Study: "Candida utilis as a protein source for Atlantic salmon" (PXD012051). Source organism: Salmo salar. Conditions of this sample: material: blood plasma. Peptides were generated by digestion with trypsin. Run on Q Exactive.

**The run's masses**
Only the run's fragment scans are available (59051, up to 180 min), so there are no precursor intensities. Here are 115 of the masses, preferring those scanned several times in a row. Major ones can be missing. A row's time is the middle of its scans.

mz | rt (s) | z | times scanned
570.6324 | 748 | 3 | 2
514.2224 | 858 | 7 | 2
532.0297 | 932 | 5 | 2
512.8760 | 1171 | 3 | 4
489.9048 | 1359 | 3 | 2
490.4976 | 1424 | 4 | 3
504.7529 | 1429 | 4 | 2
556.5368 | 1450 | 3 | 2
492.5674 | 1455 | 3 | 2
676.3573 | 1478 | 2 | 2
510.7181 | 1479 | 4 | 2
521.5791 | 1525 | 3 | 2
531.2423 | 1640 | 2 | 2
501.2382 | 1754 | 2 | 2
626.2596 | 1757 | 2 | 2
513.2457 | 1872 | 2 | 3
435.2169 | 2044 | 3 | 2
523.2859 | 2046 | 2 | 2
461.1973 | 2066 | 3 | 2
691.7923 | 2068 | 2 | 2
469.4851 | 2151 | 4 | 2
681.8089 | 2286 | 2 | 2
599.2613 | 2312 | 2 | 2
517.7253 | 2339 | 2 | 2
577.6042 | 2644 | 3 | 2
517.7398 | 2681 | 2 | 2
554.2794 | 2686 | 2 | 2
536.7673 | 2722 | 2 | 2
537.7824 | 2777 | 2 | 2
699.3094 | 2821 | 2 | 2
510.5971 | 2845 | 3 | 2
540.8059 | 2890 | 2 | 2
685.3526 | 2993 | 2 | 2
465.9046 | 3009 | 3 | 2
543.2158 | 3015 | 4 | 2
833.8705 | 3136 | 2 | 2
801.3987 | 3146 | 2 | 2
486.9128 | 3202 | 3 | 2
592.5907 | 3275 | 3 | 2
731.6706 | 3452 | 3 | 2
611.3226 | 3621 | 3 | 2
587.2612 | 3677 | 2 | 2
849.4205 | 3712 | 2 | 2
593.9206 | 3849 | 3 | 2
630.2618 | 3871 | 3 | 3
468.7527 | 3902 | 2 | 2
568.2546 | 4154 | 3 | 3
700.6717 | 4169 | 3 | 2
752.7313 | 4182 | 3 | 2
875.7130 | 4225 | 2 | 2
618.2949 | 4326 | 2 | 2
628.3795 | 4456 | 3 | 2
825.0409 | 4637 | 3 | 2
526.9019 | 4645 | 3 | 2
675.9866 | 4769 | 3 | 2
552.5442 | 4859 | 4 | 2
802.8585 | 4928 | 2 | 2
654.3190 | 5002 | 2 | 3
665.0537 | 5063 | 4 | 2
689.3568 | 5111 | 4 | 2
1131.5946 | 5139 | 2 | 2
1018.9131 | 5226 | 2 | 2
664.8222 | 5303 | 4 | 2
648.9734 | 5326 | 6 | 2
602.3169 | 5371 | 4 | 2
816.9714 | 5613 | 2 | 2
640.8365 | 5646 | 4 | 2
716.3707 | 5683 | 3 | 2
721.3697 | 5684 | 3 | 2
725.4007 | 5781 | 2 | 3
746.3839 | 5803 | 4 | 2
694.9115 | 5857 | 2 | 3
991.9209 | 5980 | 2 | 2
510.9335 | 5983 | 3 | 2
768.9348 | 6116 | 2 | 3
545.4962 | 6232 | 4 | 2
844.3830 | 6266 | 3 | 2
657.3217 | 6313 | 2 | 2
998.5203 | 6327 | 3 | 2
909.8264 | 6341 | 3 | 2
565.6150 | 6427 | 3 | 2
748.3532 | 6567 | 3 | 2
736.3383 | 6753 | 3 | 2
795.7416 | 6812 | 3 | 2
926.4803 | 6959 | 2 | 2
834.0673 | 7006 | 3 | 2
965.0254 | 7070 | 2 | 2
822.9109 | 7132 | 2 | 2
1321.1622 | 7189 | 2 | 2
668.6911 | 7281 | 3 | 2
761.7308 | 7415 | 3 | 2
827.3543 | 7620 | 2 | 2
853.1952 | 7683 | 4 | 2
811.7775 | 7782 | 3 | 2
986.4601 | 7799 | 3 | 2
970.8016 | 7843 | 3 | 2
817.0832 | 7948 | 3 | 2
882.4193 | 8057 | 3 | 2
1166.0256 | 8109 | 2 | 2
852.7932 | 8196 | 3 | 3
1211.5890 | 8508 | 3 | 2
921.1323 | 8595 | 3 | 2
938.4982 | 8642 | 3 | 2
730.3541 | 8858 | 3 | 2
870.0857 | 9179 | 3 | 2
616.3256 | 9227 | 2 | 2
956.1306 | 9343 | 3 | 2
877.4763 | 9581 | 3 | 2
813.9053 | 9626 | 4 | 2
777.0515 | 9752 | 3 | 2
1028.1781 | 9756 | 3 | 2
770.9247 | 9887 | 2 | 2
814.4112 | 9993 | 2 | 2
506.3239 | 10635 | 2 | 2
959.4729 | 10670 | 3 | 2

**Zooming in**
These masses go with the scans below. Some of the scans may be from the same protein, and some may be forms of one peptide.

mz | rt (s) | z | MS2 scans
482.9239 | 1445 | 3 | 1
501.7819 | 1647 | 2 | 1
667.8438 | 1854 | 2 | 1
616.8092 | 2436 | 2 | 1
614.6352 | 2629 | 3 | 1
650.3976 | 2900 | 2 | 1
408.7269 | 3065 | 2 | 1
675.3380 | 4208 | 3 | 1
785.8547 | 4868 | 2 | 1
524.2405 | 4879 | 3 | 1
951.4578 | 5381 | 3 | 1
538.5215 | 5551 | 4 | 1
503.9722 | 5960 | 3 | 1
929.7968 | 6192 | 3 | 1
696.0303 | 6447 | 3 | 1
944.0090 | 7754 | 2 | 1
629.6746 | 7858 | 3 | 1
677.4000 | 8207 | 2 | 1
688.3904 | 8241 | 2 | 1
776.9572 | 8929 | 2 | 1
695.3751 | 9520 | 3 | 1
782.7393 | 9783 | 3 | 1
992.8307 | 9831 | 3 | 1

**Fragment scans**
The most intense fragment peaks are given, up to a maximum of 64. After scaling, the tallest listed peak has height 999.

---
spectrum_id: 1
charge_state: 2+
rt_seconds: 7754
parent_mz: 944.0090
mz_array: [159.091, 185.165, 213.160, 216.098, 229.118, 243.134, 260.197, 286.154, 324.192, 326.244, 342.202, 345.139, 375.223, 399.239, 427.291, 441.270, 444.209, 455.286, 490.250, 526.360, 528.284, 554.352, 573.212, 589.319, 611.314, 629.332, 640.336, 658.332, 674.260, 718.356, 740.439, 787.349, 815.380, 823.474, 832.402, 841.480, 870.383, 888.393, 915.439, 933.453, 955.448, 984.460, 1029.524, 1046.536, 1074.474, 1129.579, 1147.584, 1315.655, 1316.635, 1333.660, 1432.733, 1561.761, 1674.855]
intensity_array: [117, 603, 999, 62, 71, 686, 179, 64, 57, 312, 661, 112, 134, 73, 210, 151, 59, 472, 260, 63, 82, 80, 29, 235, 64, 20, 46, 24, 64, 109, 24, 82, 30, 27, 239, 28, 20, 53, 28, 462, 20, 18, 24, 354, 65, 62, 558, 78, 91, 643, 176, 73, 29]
Assigned peaks: imm(W) = 159.091, a2 = 185.165, b2 = 213.160, int(TN) = 216.098, int(EV) = 229.118, int(LE) = 243.134, y2 = 260.197, int(VW) = 286.154, int(VLE-H2O) = 324.192, b3 = 326.244, int(VLE) = 342.202, int(TNE) = 345.139, y3 = 375.223, a4 = 427.291, int(VLEV) = 441.270, int(TNEV) = 444.209, b4 = 455.286, y4 = 490.250, a5 = 526.360, int(LEVW) = 528.284, b5 = 554.352, y5 = 589.319, y11-H2O²⁺ = 658.332, y6 = 718.356, b6 = 740.439, y7-NH3 = 815.380, b7-H2O = 823.474, y7 = 832.402, b7 = 841.480, y8-H2O = 915.439, y8 = 933.453, y9 = 1046.536, y10-H2O = 1129.579, y10 = 1147.584, y11-H2O = 1315.655, y11-NH3 = 1316.635, y11 = 1333.660, y12 = 1432.733, y13 = 1561.761, y14 = 1674.855
Sequence: LVLEVWTLTNEVDDLK, 99%

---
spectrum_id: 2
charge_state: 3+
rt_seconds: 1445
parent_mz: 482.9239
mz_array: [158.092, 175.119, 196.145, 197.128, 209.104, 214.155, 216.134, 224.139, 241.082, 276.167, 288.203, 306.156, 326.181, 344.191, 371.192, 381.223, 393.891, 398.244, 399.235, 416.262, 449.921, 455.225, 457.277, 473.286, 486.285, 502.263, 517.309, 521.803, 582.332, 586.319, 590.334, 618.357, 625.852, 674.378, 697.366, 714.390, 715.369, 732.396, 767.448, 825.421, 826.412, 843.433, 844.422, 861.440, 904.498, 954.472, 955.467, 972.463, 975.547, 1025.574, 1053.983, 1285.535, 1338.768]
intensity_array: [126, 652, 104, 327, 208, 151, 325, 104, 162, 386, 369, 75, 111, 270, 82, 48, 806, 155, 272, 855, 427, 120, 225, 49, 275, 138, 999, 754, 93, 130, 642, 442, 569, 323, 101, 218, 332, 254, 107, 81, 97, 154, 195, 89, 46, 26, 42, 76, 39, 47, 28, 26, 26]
Assigned peaks: y1-NH3 = 158.092, y1 = 175.119, b2 = 216.134, y2 = 288.203, b3-H2O = 326.181, b3 = 344.191, int(QLE) = 371.192, y3-NH3 = 399.235, y3 = 416.262, b4 = 457.277, y4 = 517.309, b5 = 586.319, y5 = 618.357, y6-H2O = 714.390, y6 = 732.396, y7-H2O = 843.433, y7-NH3 = 844.422, y7 = 861.440
Sequence: SKQLEENTTQLR, 99%

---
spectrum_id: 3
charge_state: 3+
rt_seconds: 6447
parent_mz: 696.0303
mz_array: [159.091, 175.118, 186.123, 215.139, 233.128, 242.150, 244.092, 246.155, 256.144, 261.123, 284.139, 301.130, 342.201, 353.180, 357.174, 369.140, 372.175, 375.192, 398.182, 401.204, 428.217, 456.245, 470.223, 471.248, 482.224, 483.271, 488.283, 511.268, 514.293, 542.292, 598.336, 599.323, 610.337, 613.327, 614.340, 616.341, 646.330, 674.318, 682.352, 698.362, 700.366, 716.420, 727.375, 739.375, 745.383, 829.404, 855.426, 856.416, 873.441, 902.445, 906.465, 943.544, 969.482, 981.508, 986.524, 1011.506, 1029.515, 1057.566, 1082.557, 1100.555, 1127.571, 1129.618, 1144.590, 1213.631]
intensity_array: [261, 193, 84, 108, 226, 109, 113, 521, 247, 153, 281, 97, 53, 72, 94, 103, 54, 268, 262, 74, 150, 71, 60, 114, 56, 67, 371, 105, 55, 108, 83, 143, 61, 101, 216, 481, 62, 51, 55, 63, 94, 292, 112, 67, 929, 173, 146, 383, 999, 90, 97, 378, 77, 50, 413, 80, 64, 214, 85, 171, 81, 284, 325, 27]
Assigned peaks: y1 = 175.118, b2 = 186.123, int(LQ) = 242.150, int(NE) = 244.092, y2 = 246.155, int(NEI) = 357.174, int(EIAS) = 401.204, y7-H2O²⁺ = 428.217, y4 = 488.283, b5 = 542.292, y5-H2O = 598.336, b6 = 613.327, y5 = 616.341, b7-H2O = 682.352, b7 = 700.366, y6-H2O = 727.375, y6 = 745.383, b8 = 829.404, y7-H2O = 855.426, y7-NH3 = 856.416, y7 = 873.441, y8 = 986.524, b10-H2O = 1011.506, b10 = 1029.515, y9 = 1057.566, b11 = 1100.555, y10-NH3 = 1127.571, y10 = 1144.590, b12 = 1213.631
Sequence: GKNEIASEISALQEQLEAR, 99%

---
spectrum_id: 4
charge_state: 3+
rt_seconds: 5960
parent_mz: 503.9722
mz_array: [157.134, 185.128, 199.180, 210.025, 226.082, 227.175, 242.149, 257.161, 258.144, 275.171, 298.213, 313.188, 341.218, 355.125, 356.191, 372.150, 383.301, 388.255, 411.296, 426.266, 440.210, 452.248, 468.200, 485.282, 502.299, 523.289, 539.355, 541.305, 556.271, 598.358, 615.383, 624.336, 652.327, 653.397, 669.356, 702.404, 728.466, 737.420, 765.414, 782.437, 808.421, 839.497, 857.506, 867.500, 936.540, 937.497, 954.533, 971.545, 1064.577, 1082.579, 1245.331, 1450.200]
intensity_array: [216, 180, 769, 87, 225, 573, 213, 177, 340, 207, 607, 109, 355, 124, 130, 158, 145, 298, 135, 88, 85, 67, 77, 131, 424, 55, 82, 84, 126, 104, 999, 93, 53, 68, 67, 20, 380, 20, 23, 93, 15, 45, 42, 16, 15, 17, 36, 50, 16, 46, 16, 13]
Assigned peaks: int(IA-CO) = 157.134, int(IA) = 185.128, a2 = 199.180, b2 = 227.175, int(IQ) = 242.149, y2-H2O = 257.161, y2-NH3 = 258.144, y2 = 275.171, b3 = 298.213, int(AIQ) = 313.188, int(ILN) = 341.218, int(IQN) = 356.191, int(QNE) = 372.150, a4 = 383.301, y3 = 388.255, b4 = 411.296, y4 = 502.299, b5 = 539.355, y9-H2O²⁺ = 541.305, y5-NH3 = 598.358, y5 = 615.383, b6 = 653.397, y6 = 728.466, b7-NH3 = 765.414, b7 = 782.437, y7-H2O = 839.497, y7 = 857.506, y8-NH3 = 954.533, y8 = 971.545, y9-NH3 = 1082.579
Sequence: IIAIQNEILNLQK, 99%

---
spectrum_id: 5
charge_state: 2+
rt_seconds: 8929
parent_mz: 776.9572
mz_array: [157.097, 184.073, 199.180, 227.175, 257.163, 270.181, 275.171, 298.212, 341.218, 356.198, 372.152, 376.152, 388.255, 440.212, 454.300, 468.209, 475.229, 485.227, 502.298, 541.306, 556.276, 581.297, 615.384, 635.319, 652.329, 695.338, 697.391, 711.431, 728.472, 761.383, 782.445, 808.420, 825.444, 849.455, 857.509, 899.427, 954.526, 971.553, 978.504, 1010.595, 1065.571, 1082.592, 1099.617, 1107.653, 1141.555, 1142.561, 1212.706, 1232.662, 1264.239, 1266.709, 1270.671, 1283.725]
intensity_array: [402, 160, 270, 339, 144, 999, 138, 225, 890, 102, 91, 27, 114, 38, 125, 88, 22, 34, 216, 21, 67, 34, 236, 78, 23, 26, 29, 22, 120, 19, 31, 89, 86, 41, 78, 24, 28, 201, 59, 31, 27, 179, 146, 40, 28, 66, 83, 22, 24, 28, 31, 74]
Compared with scan 4, the neutral mass is about 43.01 Da heavier. Shared peaks include scan 4's y2, y3, y4, y5, y6, y7 and y8. Shifted by that mass: scan 4's b2 to 270.181, b3 to 341.218, b4 to 454.300, b7 to 825.444.
Assigned peaks: b1 = 157.097, int(IL-CO) = 199.180, int(IL) = 227.175, y2-H2O = 257.163, b2 = 270.181, y2 = 275.171, int(IAI) = 298.212, b3 = 341.218, int(QNE) = 372.152, y3 = 388.255, b4 = 454.300, y4 = 502.298, y9-H2O²⁺ = 541.306, y5 = 615.384, y6 = 728.472, b7-NH3 = 808.420, b7 = 825.444, y7 = 857.509, y8-NH3 = 954.526, y8 = 971.553, y9-NH3 = 1082.592, y9 = 1099.617, y10 = 1212.706, y11-NH3 = 1266.709, y11 = 1283.725
Sequence: (carb)-IIAIQNEILNLQK, 90%

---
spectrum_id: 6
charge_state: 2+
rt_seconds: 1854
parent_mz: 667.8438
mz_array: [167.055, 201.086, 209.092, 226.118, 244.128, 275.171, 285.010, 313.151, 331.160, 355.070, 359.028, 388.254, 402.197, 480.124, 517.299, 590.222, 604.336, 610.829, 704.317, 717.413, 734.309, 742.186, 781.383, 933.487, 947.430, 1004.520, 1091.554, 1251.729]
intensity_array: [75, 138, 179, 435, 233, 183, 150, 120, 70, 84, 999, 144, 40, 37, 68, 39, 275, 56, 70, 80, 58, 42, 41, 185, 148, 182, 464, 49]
Assigned peaks: b2-H2O = 226.118, b2 = 244.128, y2 = 275.171, b3-H2O = 313.151, b3 = 331.160, y3 = 388.254, b4 = 402.197, y4 = 517.299, y6 = 717.413, y8 = 933.487, b9 = 947.430, y9 = 1004.520, y10 = 1091.554
Sequence: DKSASEISEIQK, 99%

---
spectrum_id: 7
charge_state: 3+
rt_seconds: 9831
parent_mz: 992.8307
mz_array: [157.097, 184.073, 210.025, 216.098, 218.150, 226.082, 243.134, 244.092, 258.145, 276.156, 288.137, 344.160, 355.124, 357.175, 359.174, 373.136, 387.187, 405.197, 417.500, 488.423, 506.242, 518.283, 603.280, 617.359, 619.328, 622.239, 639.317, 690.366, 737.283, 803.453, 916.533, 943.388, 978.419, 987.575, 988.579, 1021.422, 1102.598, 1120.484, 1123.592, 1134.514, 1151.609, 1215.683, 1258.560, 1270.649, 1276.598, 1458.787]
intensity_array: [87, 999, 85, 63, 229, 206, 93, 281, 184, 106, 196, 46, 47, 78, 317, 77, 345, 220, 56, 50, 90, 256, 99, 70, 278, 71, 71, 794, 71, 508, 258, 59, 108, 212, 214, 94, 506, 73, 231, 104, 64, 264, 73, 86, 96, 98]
Assigned peaks: b2 = 157.097, int(TN) = 216.098, int(LE) = 243.134, int(DQ) = 244.092, y2-H2O = 258.145, y2 = 276.156, int(ENE-H2O) = 355.124, int(DQI) = 357.175, int(ENE) = 373.136, y3-H2O = 387.187, y3 = 405.197, y4 = 518.283, y5 = 619.328, y6 = 690.366, y7 = 803.453, y8 = 916.533, y9 = 987.575, y9 M+1 = 988.579, b10 = 1021.422, y10 = 1102.598, b11 = 1134.514, y11 = 1215.683, b13-H2O = 1258.560
Sequence: GVSN(deam)GTNFDQIAALENELDALIATIEEK, 70% or GVSNGTN(deam)FDQIAALENELDALIATIEEK, 15%

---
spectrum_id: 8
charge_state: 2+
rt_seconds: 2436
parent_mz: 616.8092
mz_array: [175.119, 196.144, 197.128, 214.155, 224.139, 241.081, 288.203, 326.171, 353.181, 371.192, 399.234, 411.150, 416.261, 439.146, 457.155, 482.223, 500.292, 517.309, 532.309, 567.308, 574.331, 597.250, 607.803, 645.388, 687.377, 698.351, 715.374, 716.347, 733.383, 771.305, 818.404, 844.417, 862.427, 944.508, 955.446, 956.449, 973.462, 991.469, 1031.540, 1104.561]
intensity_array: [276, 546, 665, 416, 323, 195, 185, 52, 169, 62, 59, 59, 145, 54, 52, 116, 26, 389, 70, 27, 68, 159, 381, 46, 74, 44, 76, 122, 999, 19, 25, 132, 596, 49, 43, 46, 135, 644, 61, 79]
Compared with scan 2, this peptide measures about 214.15 Da lighter. The peaks in common include scan 2's y1, y2, y3 and y4.
Assigned peaks: y1 = 175.119, a2 = 214.155, b2-H2O = 224.139, y2 = 288.203, b3-H2O = 353.181, b3 = 371.192, y3-NH3 = 399.234, y3 = 416.261, b4-H2O = 482.223, y4 = 517.309, b5-H2O = 597.250, p-H2O²⁺ = 607.803, y6-H2O = 715.374, y6 = 733.383, y7-H2O = 844.417, y7 = 862.427, y8-H2O = 973.462, y8 = 991.469, y9 = 1104.561
Sequence: QLEEN(deam)TTQLR, 95%

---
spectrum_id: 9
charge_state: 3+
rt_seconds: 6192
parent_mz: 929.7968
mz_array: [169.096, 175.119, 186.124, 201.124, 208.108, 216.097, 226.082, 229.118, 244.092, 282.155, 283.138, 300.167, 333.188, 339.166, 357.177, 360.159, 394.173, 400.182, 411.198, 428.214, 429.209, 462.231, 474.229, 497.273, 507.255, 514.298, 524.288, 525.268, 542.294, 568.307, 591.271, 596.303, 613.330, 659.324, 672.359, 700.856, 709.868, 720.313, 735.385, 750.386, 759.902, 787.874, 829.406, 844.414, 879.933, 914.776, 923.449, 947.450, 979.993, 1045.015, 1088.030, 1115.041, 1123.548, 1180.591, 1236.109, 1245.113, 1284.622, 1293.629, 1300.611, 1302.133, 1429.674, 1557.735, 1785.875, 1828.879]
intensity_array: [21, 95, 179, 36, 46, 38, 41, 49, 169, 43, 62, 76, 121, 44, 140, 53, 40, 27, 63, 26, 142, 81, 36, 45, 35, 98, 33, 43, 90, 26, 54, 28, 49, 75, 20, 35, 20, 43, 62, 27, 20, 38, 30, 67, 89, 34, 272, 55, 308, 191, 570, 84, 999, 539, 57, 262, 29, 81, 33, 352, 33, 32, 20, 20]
Compared with scan 3, the neutral mass is about 701.30 Da heavier. Recurring here: that scan's b2, b5, b6, b8 and y1. Shifted by that mass: scan 3's y2 to 947.450 (y8 here).
Assigned peaks: b2-NH3 = 169.096, y1 = 175.119, b2 = 186.124, int(IS) = 201.124, int(NE-CO) = 216.097, int(NE-H2O) = 226.082, int(NE) = 244.092, b3-H2O = 282.155, b3-NH3 = 283.138, b3 = 300.167, y3 = 333.188, int(NEI-H2O) = 339.166, int(NEI) = 357.177, b4-H2O = 411.198, int(NEIA) = 428.214, b4 = 429.209, y4 = 462.231, y8²⁺ = 474.229, a5 = 514.298, b5-NH3 = 525.268, b5 = 542.294, y5 = 591.271, b6-NH3 = 596.303, b6 = 613.330, y11²⁺ = 659.324, y6 = 720.313, y13²⁺ = 787.874, b8 = 829.406, y14²⁺ = 844.414, y15²⁺ = 879.933, y16²⁺ = 923.449, y8 = 947.450, y17²⁺ = 979.993, y19²⁺ = 1088.030, y20-NH3²⁺ = 1115.041, y20²⁺ = 1123.548, y11-NH3 = 1300.611, y16-NH3 = 1828.879
Sequence: GKNEIASEISALQEQLEAREEESAR, 99%

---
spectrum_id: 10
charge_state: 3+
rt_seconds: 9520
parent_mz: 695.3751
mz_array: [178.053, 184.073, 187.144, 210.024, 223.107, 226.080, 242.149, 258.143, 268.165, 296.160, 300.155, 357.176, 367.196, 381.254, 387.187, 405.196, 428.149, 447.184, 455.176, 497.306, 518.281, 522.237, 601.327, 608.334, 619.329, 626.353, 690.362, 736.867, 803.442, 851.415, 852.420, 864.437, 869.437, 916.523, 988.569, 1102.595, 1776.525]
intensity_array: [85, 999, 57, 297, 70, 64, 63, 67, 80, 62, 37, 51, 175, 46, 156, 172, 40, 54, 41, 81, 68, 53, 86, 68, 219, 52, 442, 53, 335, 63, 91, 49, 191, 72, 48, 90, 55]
Assigned peaks: b2 = 242.149, y2-H2O = 258.143, b3-NH3 = 296.160, int(LDA) = 300.155, int(LEN) = 357.176, b4-NH3 = 367.196, y3-H2O = 387.187, y3 = 405.196, b5 = 497.306, y4 = 518.281, y5-H2O = 601.327, y11²⁺ = 608.334, y5 = 619.329, b6 = 626.353, y6 = 690.362, y7 = 803.442, b8-H2O = 851.415, b8-NH3 = 852.420, b8 = 869.437, y8 = 916.523, y10 = 1102.595
Sequence: QIAALENELDALIATIEEK, 99%

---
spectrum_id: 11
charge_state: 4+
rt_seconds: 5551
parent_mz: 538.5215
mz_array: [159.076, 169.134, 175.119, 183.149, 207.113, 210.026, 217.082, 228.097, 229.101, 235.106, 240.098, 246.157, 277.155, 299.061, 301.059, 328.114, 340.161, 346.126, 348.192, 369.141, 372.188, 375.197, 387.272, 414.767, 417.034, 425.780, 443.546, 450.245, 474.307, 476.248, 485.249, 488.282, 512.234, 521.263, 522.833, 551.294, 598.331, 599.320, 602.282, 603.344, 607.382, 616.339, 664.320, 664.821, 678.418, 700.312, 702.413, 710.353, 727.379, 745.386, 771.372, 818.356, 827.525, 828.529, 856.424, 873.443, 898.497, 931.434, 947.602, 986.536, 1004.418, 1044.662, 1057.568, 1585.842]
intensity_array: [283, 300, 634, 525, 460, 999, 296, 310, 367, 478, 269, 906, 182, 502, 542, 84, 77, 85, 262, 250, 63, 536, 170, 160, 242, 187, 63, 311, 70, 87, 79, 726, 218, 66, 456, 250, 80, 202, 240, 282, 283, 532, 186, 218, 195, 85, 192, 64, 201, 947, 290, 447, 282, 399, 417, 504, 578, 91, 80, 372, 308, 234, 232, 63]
Assigned peaks: y1 = 175.119, y2 = 246.157, int(DET-H2O) = 328.114, int(DET) = 346.126, int(IYA) = 348.192, y3 = 375.197, int(YALQ) = 476.248, y8-NH3²⁺ = 485.249, y4 = 488.282, y5-H2O = 598.331, y5-NH3 = 599.320, b6 = 602.282, y5 = 616.339, y6-H2O = 727.379, y6 = 745.386, b8 = 818.356, y7-NH3 = 856.424, y7 = 873.443, b9 = 931.434, y8 = 986.536, y9 = 1057.568
Sequence: GKDETASEIYALQEQLEAR, 99%

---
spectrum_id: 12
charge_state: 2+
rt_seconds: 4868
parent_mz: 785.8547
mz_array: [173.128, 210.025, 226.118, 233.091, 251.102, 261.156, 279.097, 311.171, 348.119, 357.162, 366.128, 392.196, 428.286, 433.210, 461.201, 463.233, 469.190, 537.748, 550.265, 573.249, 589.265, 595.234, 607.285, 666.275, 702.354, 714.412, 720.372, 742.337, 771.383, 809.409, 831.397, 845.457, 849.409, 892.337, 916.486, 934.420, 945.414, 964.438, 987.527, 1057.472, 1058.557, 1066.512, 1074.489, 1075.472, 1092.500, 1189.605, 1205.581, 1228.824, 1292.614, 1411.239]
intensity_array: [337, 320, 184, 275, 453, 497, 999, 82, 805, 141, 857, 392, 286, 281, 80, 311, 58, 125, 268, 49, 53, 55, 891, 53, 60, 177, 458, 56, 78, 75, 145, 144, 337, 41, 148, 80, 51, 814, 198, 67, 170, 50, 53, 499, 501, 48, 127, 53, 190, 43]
Assigned peaks: a2 = 251.102, y2 = 261.156, b2 = 279.097, b3-H2O = 348.119, b3 = 366.128, y3 = 392.196, b4-H2O = 461.201, y4 = 463.233, y10-H2O²⁺ = 537.748, y5 = 550.265, b5-H2O = 589.265, y6 = 607.285, y7-H2O = 702.354, y7 = 720.372, y8-H2O = 831.397, y8 = 849.409, y10-H2O = 1074.489, y10-NH3 = 1075.472, y10 = 1092.500, y11 = 1205.581, y12 = 1292.614
Sequence: YDSLQDELGSAMNK, 99%

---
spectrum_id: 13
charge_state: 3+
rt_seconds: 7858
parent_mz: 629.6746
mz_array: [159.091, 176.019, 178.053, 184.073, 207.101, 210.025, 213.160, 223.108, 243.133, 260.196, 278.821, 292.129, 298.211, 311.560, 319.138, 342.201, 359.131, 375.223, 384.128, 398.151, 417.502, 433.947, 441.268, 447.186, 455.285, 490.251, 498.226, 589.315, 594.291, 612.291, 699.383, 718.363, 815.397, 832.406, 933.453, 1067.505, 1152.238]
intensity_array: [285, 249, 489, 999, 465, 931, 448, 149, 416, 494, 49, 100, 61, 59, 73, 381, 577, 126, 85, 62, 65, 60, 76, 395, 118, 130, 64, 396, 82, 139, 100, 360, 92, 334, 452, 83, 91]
Same neutral mass as scan 1, in a different charge state, but 2 min later. The peaks in common include scan 1's b4, y2, y3, y4, y5, y6, y7 and y8.
Assigned peaks: imm(W) = 159.091, b2 = 213.160, y2 = 260.196, int(VLE) = 342.201, y3 = 375.223, int(VLEV) = 441.268, b4 = 455.285, y4 = 490.251, y5 = 589.315, y6 = 718.363, y7 = 832.406, y8 = 933.453
Sequence: LVLEVWTLTNEVDDLK, 99%

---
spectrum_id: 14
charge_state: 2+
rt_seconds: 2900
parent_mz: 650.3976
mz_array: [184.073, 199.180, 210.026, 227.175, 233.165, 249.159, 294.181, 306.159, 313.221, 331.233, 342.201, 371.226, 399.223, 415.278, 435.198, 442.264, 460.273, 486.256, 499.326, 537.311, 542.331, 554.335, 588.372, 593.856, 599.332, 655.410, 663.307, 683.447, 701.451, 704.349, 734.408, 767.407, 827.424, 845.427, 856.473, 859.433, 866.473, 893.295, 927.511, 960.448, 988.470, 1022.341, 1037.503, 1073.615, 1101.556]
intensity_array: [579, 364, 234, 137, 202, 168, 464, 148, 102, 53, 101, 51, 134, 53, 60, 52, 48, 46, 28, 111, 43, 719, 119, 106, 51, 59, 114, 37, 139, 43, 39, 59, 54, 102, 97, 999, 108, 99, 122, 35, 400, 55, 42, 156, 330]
Assigned peaks: a2 = 199.180, b2 = 227.175, y3-H2O = 313.221, y3 = 331.233, b3 = 342.201, int(EKI) = 371.226, y7²⁺ = 415.278, y4-H2O = 442.264, y4 = 460.273, int(LDEK) = 486.256, y9²⁺ = 537.311, y5 = 588.372, y10²⁺ = 593.856, b5 = 599.332, y6-H2O = 683.447, y6 = 701.451, y9 = 1073.615
Sequence: LLDEKIKELAK, 99%

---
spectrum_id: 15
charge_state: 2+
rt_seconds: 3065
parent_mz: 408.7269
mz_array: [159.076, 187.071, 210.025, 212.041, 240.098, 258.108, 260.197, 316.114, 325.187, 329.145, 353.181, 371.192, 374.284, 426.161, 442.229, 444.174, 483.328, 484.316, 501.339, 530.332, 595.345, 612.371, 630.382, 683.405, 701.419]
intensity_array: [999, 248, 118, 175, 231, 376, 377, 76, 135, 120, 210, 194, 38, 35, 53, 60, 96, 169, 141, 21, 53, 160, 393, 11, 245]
Assigned peaks: a2 = 159.076, b2 = 187.071, int(EQ-H2O) = 240.098, int(EQ) = 258.108, y2 = 260.197, b3 = 316.114, int(AEQ) = 329.145, int(EQI-H2O) = 353.181, int(EQI) = 371.192, b4-H2O = 426.161, int(AEQI) = 442.229, b4 = 444.174, y4-H2O = 483.328, y4-NH3 = 484.316, y4 = 501.339, y5-H2O = 612.371, y5 = 630.382, y6-H2O = 683.405, y6 = 701.419
Sequence: N(deam)AEQILK, 99%

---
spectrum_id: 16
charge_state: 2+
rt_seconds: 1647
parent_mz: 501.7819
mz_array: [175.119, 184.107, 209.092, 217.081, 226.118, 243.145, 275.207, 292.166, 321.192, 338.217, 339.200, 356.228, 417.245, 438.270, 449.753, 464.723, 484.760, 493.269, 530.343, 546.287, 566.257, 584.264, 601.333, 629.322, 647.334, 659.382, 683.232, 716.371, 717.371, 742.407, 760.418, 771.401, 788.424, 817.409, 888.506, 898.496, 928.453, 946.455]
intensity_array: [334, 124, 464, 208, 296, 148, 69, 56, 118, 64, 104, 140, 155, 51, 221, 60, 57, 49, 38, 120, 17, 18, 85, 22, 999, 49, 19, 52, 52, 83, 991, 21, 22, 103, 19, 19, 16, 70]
Assigned peaks: y1 = 175.119, b2-NH3 = 226.118, b2 = 243.145, b3-H2O = 338.217, b3-NH3 = 339.200, b3 = 356.228, y3 = 417.245, p-NH3²⁺ = 493.269, y4 = 546.287, y5-H2O = 629.322, y5 = 647.334, y6-H2O = 742.407, y6 = 760.418, y7 = 888.506
Sequence: NKLTELER, 99%

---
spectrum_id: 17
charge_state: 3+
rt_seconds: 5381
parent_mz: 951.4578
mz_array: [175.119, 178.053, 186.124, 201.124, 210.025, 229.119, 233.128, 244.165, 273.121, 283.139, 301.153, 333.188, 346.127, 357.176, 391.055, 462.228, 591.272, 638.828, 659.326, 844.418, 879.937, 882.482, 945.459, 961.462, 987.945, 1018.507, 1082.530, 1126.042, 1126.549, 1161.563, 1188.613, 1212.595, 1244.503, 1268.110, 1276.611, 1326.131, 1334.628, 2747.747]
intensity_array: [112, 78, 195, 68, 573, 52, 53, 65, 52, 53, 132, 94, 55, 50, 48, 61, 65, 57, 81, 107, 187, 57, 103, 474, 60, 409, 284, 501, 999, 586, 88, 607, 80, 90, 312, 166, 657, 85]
Assigned peaks: y1 = 175.119, b2 = 186.124, b3-H2O = 283.139, b3 = 301.153, y3 = 333.188, int(DET) = 346.127, y4 = 462.228, y5 = 591.272, y11²⁺ = 659.326, y14²⁺ = 844.418, y15²⁺ = 879.937, p-H2O³⁺ = 945.459, y16²⁺ = 961.462, y18²⁺ = 1082.530, y19²⁺ = 1126.042, y19²⁺ M+1 = 1126.549, y20²⁺ = 1161.563, y22-NH3²⁺ = 1268.110, y22²⁺ = 1276.611
Sequence: GKDETASEIYALQEQLEAREEESAR, 99%

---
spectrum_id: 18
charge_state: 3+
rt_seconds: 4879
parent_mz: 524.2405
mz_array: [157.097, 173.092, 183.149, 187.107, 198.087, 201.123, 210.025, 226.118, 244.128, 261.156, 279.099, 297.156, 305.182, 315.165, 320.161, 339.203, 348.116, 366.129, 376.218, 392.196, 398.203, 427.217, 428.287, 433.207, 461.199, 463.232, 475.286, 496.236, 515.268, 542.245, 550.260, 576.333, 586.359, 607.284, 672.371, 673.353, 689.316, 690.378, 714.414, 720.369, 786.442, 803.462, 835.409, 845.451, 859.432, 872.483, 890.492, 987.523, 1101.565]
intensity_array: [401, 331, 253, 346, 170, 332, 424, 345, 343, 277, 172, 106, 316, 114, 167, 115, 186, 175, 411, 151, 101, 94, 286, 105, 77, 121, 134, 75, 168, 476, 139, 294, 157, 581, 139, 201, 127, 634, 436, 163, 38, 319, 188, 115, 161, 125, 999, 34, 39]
The same neutral mass as scan 12, at another charge and at about the same time. Recurring here: that scan's b2, b3, y2, y3, y4, y5 and y7.
Assigned peaks: y2-NH3 = 244.128, y2 = 261.156, b2 = 279.099, b3-H2O = 348.116, b3 = 366.129, y3 = 392.196, b4-H2O = 461.199, y4 = 463.232, y5 = 550.260, y7 = 720.369
Sequence: YDSLQDELGSAMNK, 99%

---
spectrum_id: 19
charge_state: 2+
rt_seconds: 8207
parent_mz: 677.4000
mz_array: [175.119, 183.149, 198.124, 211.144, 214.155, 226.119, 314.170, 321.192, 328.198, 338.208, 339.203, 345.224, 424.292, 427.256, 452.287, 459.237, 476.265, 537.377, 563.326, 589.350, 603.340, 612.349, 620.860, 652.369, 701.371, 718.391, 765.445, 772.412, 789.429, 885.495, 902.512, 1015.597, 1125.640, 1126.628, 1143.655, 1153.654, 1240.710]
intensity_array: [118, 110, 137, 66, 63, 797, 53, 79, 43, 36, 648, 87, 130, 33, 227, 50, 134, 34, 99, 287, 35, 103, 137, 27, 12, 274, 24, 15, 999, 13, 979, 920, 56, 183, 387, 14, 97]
Assigned peaks: y1 = 175.119, a2 = 183.149, int(PQ-CO) = 198.124, b2 = 211.144, int(PQ) = 226.119, int(IAE) = 314.170, b3-H2O = 321.192, y3-NH3 = 328.198, b3 = 339.203, y3 = 345.224, a4 = 424.292, int(LIAE) = 427.256, b4 = 452.287, y4-NH3 = 459.237, y4 = 476.265, y10-H2O²⁺ = 563.326, y5 = 589.350, y11-NH3²⁺ = 612.349, y11²⁺ = 620.860, int(PQLIAE) = 652.369, y6-NH3 = 701.371, y6 = 718.391, b7 = 765.445, y7 = 789.429, y8 = 902.512, y9 = 1015.597, y10-H2O = 1125.640, y10-NH3 = 1126.628, y10 = 1143.655, y11 = 1240.710
Sequence: IPQLIAEIMGLR, 99%

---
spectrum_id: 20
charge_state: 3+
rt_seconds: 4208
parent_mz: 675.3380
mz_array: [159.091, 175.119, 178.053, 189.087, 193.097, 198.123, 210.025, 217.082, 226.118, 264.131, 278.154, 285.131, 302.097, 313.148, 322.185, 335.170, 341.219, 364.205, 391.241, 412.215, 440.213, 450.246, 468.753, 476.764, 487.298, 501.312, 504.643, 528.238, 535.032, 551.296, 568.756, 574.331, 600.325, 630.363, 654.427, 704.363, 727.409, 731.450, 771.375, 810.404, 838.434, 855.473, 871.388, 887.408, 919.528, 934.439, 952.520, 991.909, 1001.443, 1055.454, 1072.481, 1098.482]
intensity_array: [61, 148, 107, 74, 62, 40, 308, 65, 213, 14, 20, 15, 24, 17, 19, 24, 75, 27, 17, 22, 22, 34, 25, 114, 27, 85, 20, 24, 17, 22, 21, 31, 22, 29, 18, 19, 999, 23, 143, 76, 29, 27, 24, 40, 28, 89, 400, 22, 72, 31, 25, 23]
Assigned peaks: y1 = 175.119, int(PQ-CO) = 198.123, int(PQ) = 226.118, y6²⁺ = 364.205, int(PENV) = 440.213, y8²⁺ = 476.764, y4 = 501.312, b9-NH3²⁺ = 528.238, y5 = 630.363, y6 = 727.409, y7-NH3 = 838.434, y7 = 855.473, b7 = 887.408, y8 = 952.520, b8 = 1001.443, b9-NH3 = 1055.454, b9 = 1072.481
Sequence: (carb)-KTQELEDNAPQPENVLR, 45% or K(carb)TQELEDNAPQPENVLR, 10%

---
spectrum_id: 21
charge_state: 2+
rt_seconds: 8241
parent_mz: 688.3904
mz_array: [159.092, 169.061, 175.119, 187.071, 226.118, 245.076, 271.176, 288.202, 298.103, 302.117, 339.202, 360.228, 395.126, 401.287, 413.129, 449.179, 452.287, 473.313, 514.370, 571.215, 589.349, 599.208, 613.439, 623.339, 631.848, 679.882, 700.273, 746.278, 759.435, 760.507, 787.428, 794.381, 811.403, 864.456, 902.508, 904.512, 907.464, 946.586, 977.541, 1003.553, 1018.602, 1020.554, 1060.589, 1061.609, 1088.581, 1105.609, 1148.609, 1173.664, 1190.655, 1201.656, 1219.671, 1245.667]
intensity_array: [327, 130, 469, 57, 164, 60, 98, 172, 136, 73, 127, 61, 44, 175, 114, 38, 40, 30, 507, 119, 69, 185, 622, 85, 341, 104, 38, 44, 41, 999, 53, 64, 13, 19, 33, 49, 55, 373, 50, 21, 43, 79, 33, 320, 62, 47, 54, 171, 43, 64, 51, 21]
Against scan 19, the neutral mass is about 21.98 Da heavier. Shared peaks include that scan's b3, b4, y1 and y5. Moved by the same mass, divided by the ion's charge: that scan's b7 to 787.428, y7 to 811.403, y11²⁺ to 631.848.
Assigned peaks: y1 = 175.119, y2-NH3 = 271.176, y2 = 288.202, b3 = 339.202, b4 = 452.287, y5 = 589.349, y11-NH3²⁺ = 623.339, y11²⁺ = 631.848, p-NH3²⁺ = 679.882, a7 = 759.435, b7 = 787.428, y7-NH3 = 794.381, y7 = 811.403, y8-NH3 = 907.464, y9-NH3 = 1020.554, a10 = 1060.589, b10 = 1088.581, y10-NH3 = 1148.609, a11 = 1173.664, b11 = 1201.656, y11-NH3 = 1245.667
Sequence: IPQLIAEIMGLR and a sodium ion in place of a proton (+21.982 Da), position not fixed by the fragments, 90%

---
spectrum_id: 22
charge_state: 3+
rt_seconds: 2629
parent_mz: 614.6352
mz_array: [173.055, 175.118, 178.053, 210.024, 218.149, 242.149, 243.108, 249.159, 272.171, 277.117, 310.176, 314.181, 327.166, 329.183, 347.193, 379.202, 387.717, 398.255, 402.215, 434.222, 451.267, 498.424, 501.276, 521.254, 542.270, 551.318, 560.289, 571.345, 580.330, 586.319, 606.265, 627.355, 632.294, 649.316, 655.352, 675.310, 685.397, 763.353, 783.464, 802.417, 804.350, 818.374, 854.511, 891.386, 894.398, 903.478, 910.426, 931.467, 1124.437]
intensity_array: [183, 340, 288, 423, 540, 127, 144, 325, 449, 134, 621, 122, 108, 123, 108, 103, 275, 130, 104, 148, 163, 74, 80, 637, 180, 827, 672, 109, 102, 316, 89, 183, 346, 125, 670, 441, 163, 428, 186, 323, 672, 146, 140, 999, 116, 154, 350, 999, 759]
Assigned peaks: y2 = 218.149, b2 = 242.149, y3-H2O = 329.183, y3 = 347.193, b3 = 398.255, y4 = 434.222, y5 = 521.254, int(QRQE) = 542.270, a5 = 627.355, y6-NH3 = 632.294, y6 = 649.316, b5 = 655.352, y7 = 763.353, b6 = 802.417, y8 = 910.426, b7 = 931.467
Sequence: LQRQEFEFNQSSEAK as its M+1 isotope, 99%

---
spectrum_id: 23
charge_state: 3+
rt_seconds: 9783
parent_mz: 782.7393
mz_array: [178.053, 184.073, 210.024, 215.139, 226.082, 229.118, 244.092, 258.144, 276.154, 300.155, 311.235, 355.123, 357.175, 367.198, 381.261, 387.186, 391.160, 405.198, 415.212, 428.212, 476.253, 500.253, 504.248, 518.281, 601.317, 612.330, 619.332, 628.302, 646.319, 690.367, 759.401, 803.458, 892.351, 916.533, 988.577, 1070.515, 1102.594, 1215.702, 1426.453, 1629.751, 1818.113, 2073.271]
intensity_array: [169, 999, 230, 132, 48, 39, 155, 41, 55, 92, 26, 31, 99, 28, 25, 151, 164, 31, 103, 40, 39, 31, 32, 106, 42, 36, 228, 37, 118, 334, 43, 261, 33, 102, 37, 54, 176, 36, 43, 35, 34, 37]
Compared with scan 10, the neutral mass is about 262.09 Da heavier. Shared peaks include that scan's y3, y4, y5, y6, y7, y8 and y10. Moved by the same mass: that scan's b2 to 504.248 (b4 here), b5 to 759.401 (b7 here).
Assigned peaks: int(TI) = 215.139, int(LD) = 229.118, int(DQ) = 244.092, y2-H2O = 258.144, y2 = 276.154, int(LDA) = 300.155, int(DQI) = 357.175, y3-H2O = 387.186, b3 = 391.160, y3 = 405.198, int(DQIA) = 428.212, a4 = 476.253, b4 = 504.248, y4 = 518.281, y5-H2O = 601.317, y5 = 619.332, b6-H2O = 628.302, b6 = 646.319, y6 = 690.367, b7 = 759.401, y7 = 803.458, y8 = 916.533, y10 = 1102.594
Sequence: FDQIAALENELDALIATIEEK, 99%

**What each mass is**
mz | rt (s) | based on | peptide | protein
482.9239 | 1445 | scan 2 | SKQLEENTTQLR | Leucine-rich repeat-containing protein DDB_G0290503 isoform X1 (A0ABM3CUI0)
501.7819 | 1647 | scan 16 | NKLTELER | Leucine-rich repeat-containing protein DDB_G0290503 isoform X1 (A0ABM3CUI0)
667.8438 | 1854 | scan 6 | DKSASEISEIQK | Leucine-rich repeat-containing protein DDB_G0290503 isoform X1 (A0ABM3CUI0)
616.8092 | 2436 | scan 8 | QLEEN(deam)TTQLR | Leucine-rich repeat-containing protein DDB_G0290503 isoform X1 (A0ABM3CUI0)
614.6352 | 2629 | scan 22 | LQRQEFEFNQSSEAK as its M+1 isotope | Leucine-rich repeat-containing protein DDB_G0290503 isoform X1 (A0ABM3CUI0)
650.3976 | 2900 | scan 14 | LLDEKIKELAK | Leucine-rich repeat-containing protein DDB_G0290503 isoform X1 (A0ABM3CUI0)
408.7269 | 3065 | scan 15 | N(deam)AEQILK | Leucine-rich repeat-containing protein DDB_G0290503 isoform X1 (A0ABM3CUI0)
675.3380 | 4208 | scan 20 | (carb)-KTQELEDNAPQPENVLR (only a guess) | Leucine-rich repeat-containing protein DDB_G0290503 isoform X1 (A0ABM3CUI0), if the peptide is right
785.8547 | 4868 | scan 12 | YDSLQDELGSAMNK | Leucine-rich repeat-containing protein DDB_G0290503 isoform X1 (A0ABM3CUI0)
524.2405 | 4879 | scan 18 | YDSLQDELGSAMNK | Leucine-rich repeat-containing protein DDB_G0290503 isoform X1 (A0ABM3CUI0)
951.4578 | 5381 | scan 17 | GKDETASEIYALQEQLEAREEESAR | Leucine-rich repeat-containing protein DDB_G0290503 isoform X1 (A0ABM3CUI0)
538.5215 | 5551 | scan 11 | GKDETASEIYALQEQLEAR | Leucine-rich repeat-containing protein DDB_G0290503 isoform X1 (A0ABM3CUI0)
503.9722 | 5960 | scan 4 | IIAIQNEILNLQK | Leucine-rich repeat-containing protein DDB_G0290503 isoform X1 (A0ABM3CUI0)
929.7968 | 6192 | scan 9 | GKNEIASEISALQEQLEAREEESAR | Leucine-rich repeat-containing protein DDB_G0290503 isoform X1 (A0ABM3CUI0)
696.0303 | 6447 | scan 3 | GKNEIASEISALQEQLEAR | Leucine-rich repeat-containing protein DDB_G0290503 isoform X1 (A0ABM3CUI0)
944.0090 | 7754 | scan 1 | LVLEVWTLTNEVDDLK | Leucine-rich repeat-containing protein DDB_G0290503 isoform X1 (A0ABM3CUI0)
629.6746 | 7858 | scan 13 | LVLEVWTLTNEVDDLK | Leucine-rich repeat-containing protein DDB_G0290503 isoform X1 (A0ABM3CUI0)
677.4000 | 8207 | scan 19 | IPQLIAEIMGLR | Leucine-rich repeat-containing protein DDB_G0290503 isoform X1 (A0ABM3CUI0)
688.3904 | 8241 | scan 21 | IPQLIAEIMGLR + a sodium ion in place of a proton (+21.982 Da) (site open) | Leucine-rich repeat-containing protein DDB_G0290503 isoform X1 (A0ABM3CUI0)
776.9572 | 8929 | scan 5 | (carb)-IIAIQNEILNLQK | Leucine-rich repeat-containing protein DDB_G0290503 isoform X1 (A0ABM3CUI0)
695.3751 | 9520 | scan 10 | QIAALENELDALIATIEEK | Leucine-rich repeat-containing protein DDB_G0290503 isoform X1 (A0ABM3CUI0)
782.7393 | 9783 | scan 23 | FDQIAALENELDALIATIEEK | Leucine-rich repeat-containing protein DDB_G0290503 isoform X1 (A0ABM3CUI0)
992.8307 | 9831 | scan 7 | GVSN(deam)GTNFDQIAALENELDALIATIEEK (site uncertain) | Leucine-rich repeat-containing protein DDB_G0290503 isoform X1 (A0ABM3CUI0)

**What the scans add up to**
- Scans 1, 2, 3, 4, 5, 6, 7, 8, 9, 10, 11, 12, 13, 14, 15, 16, 17, 18, 19, 21, 22 and 23: 18 peptides of Leucine-rich repeat-containing protein DDB_G0290503 isoform X1 (LOC106569441, A0ABM3CUI0). These scans cover residues 802-817, 833-843, 861-901, 965-984, 1008-1019, 1025-1031, 1049-1073, 1243-1257, 1370-1394, 1420-1433 and 2014-2025 of its 2322 residues. Scan 20 may belong here too.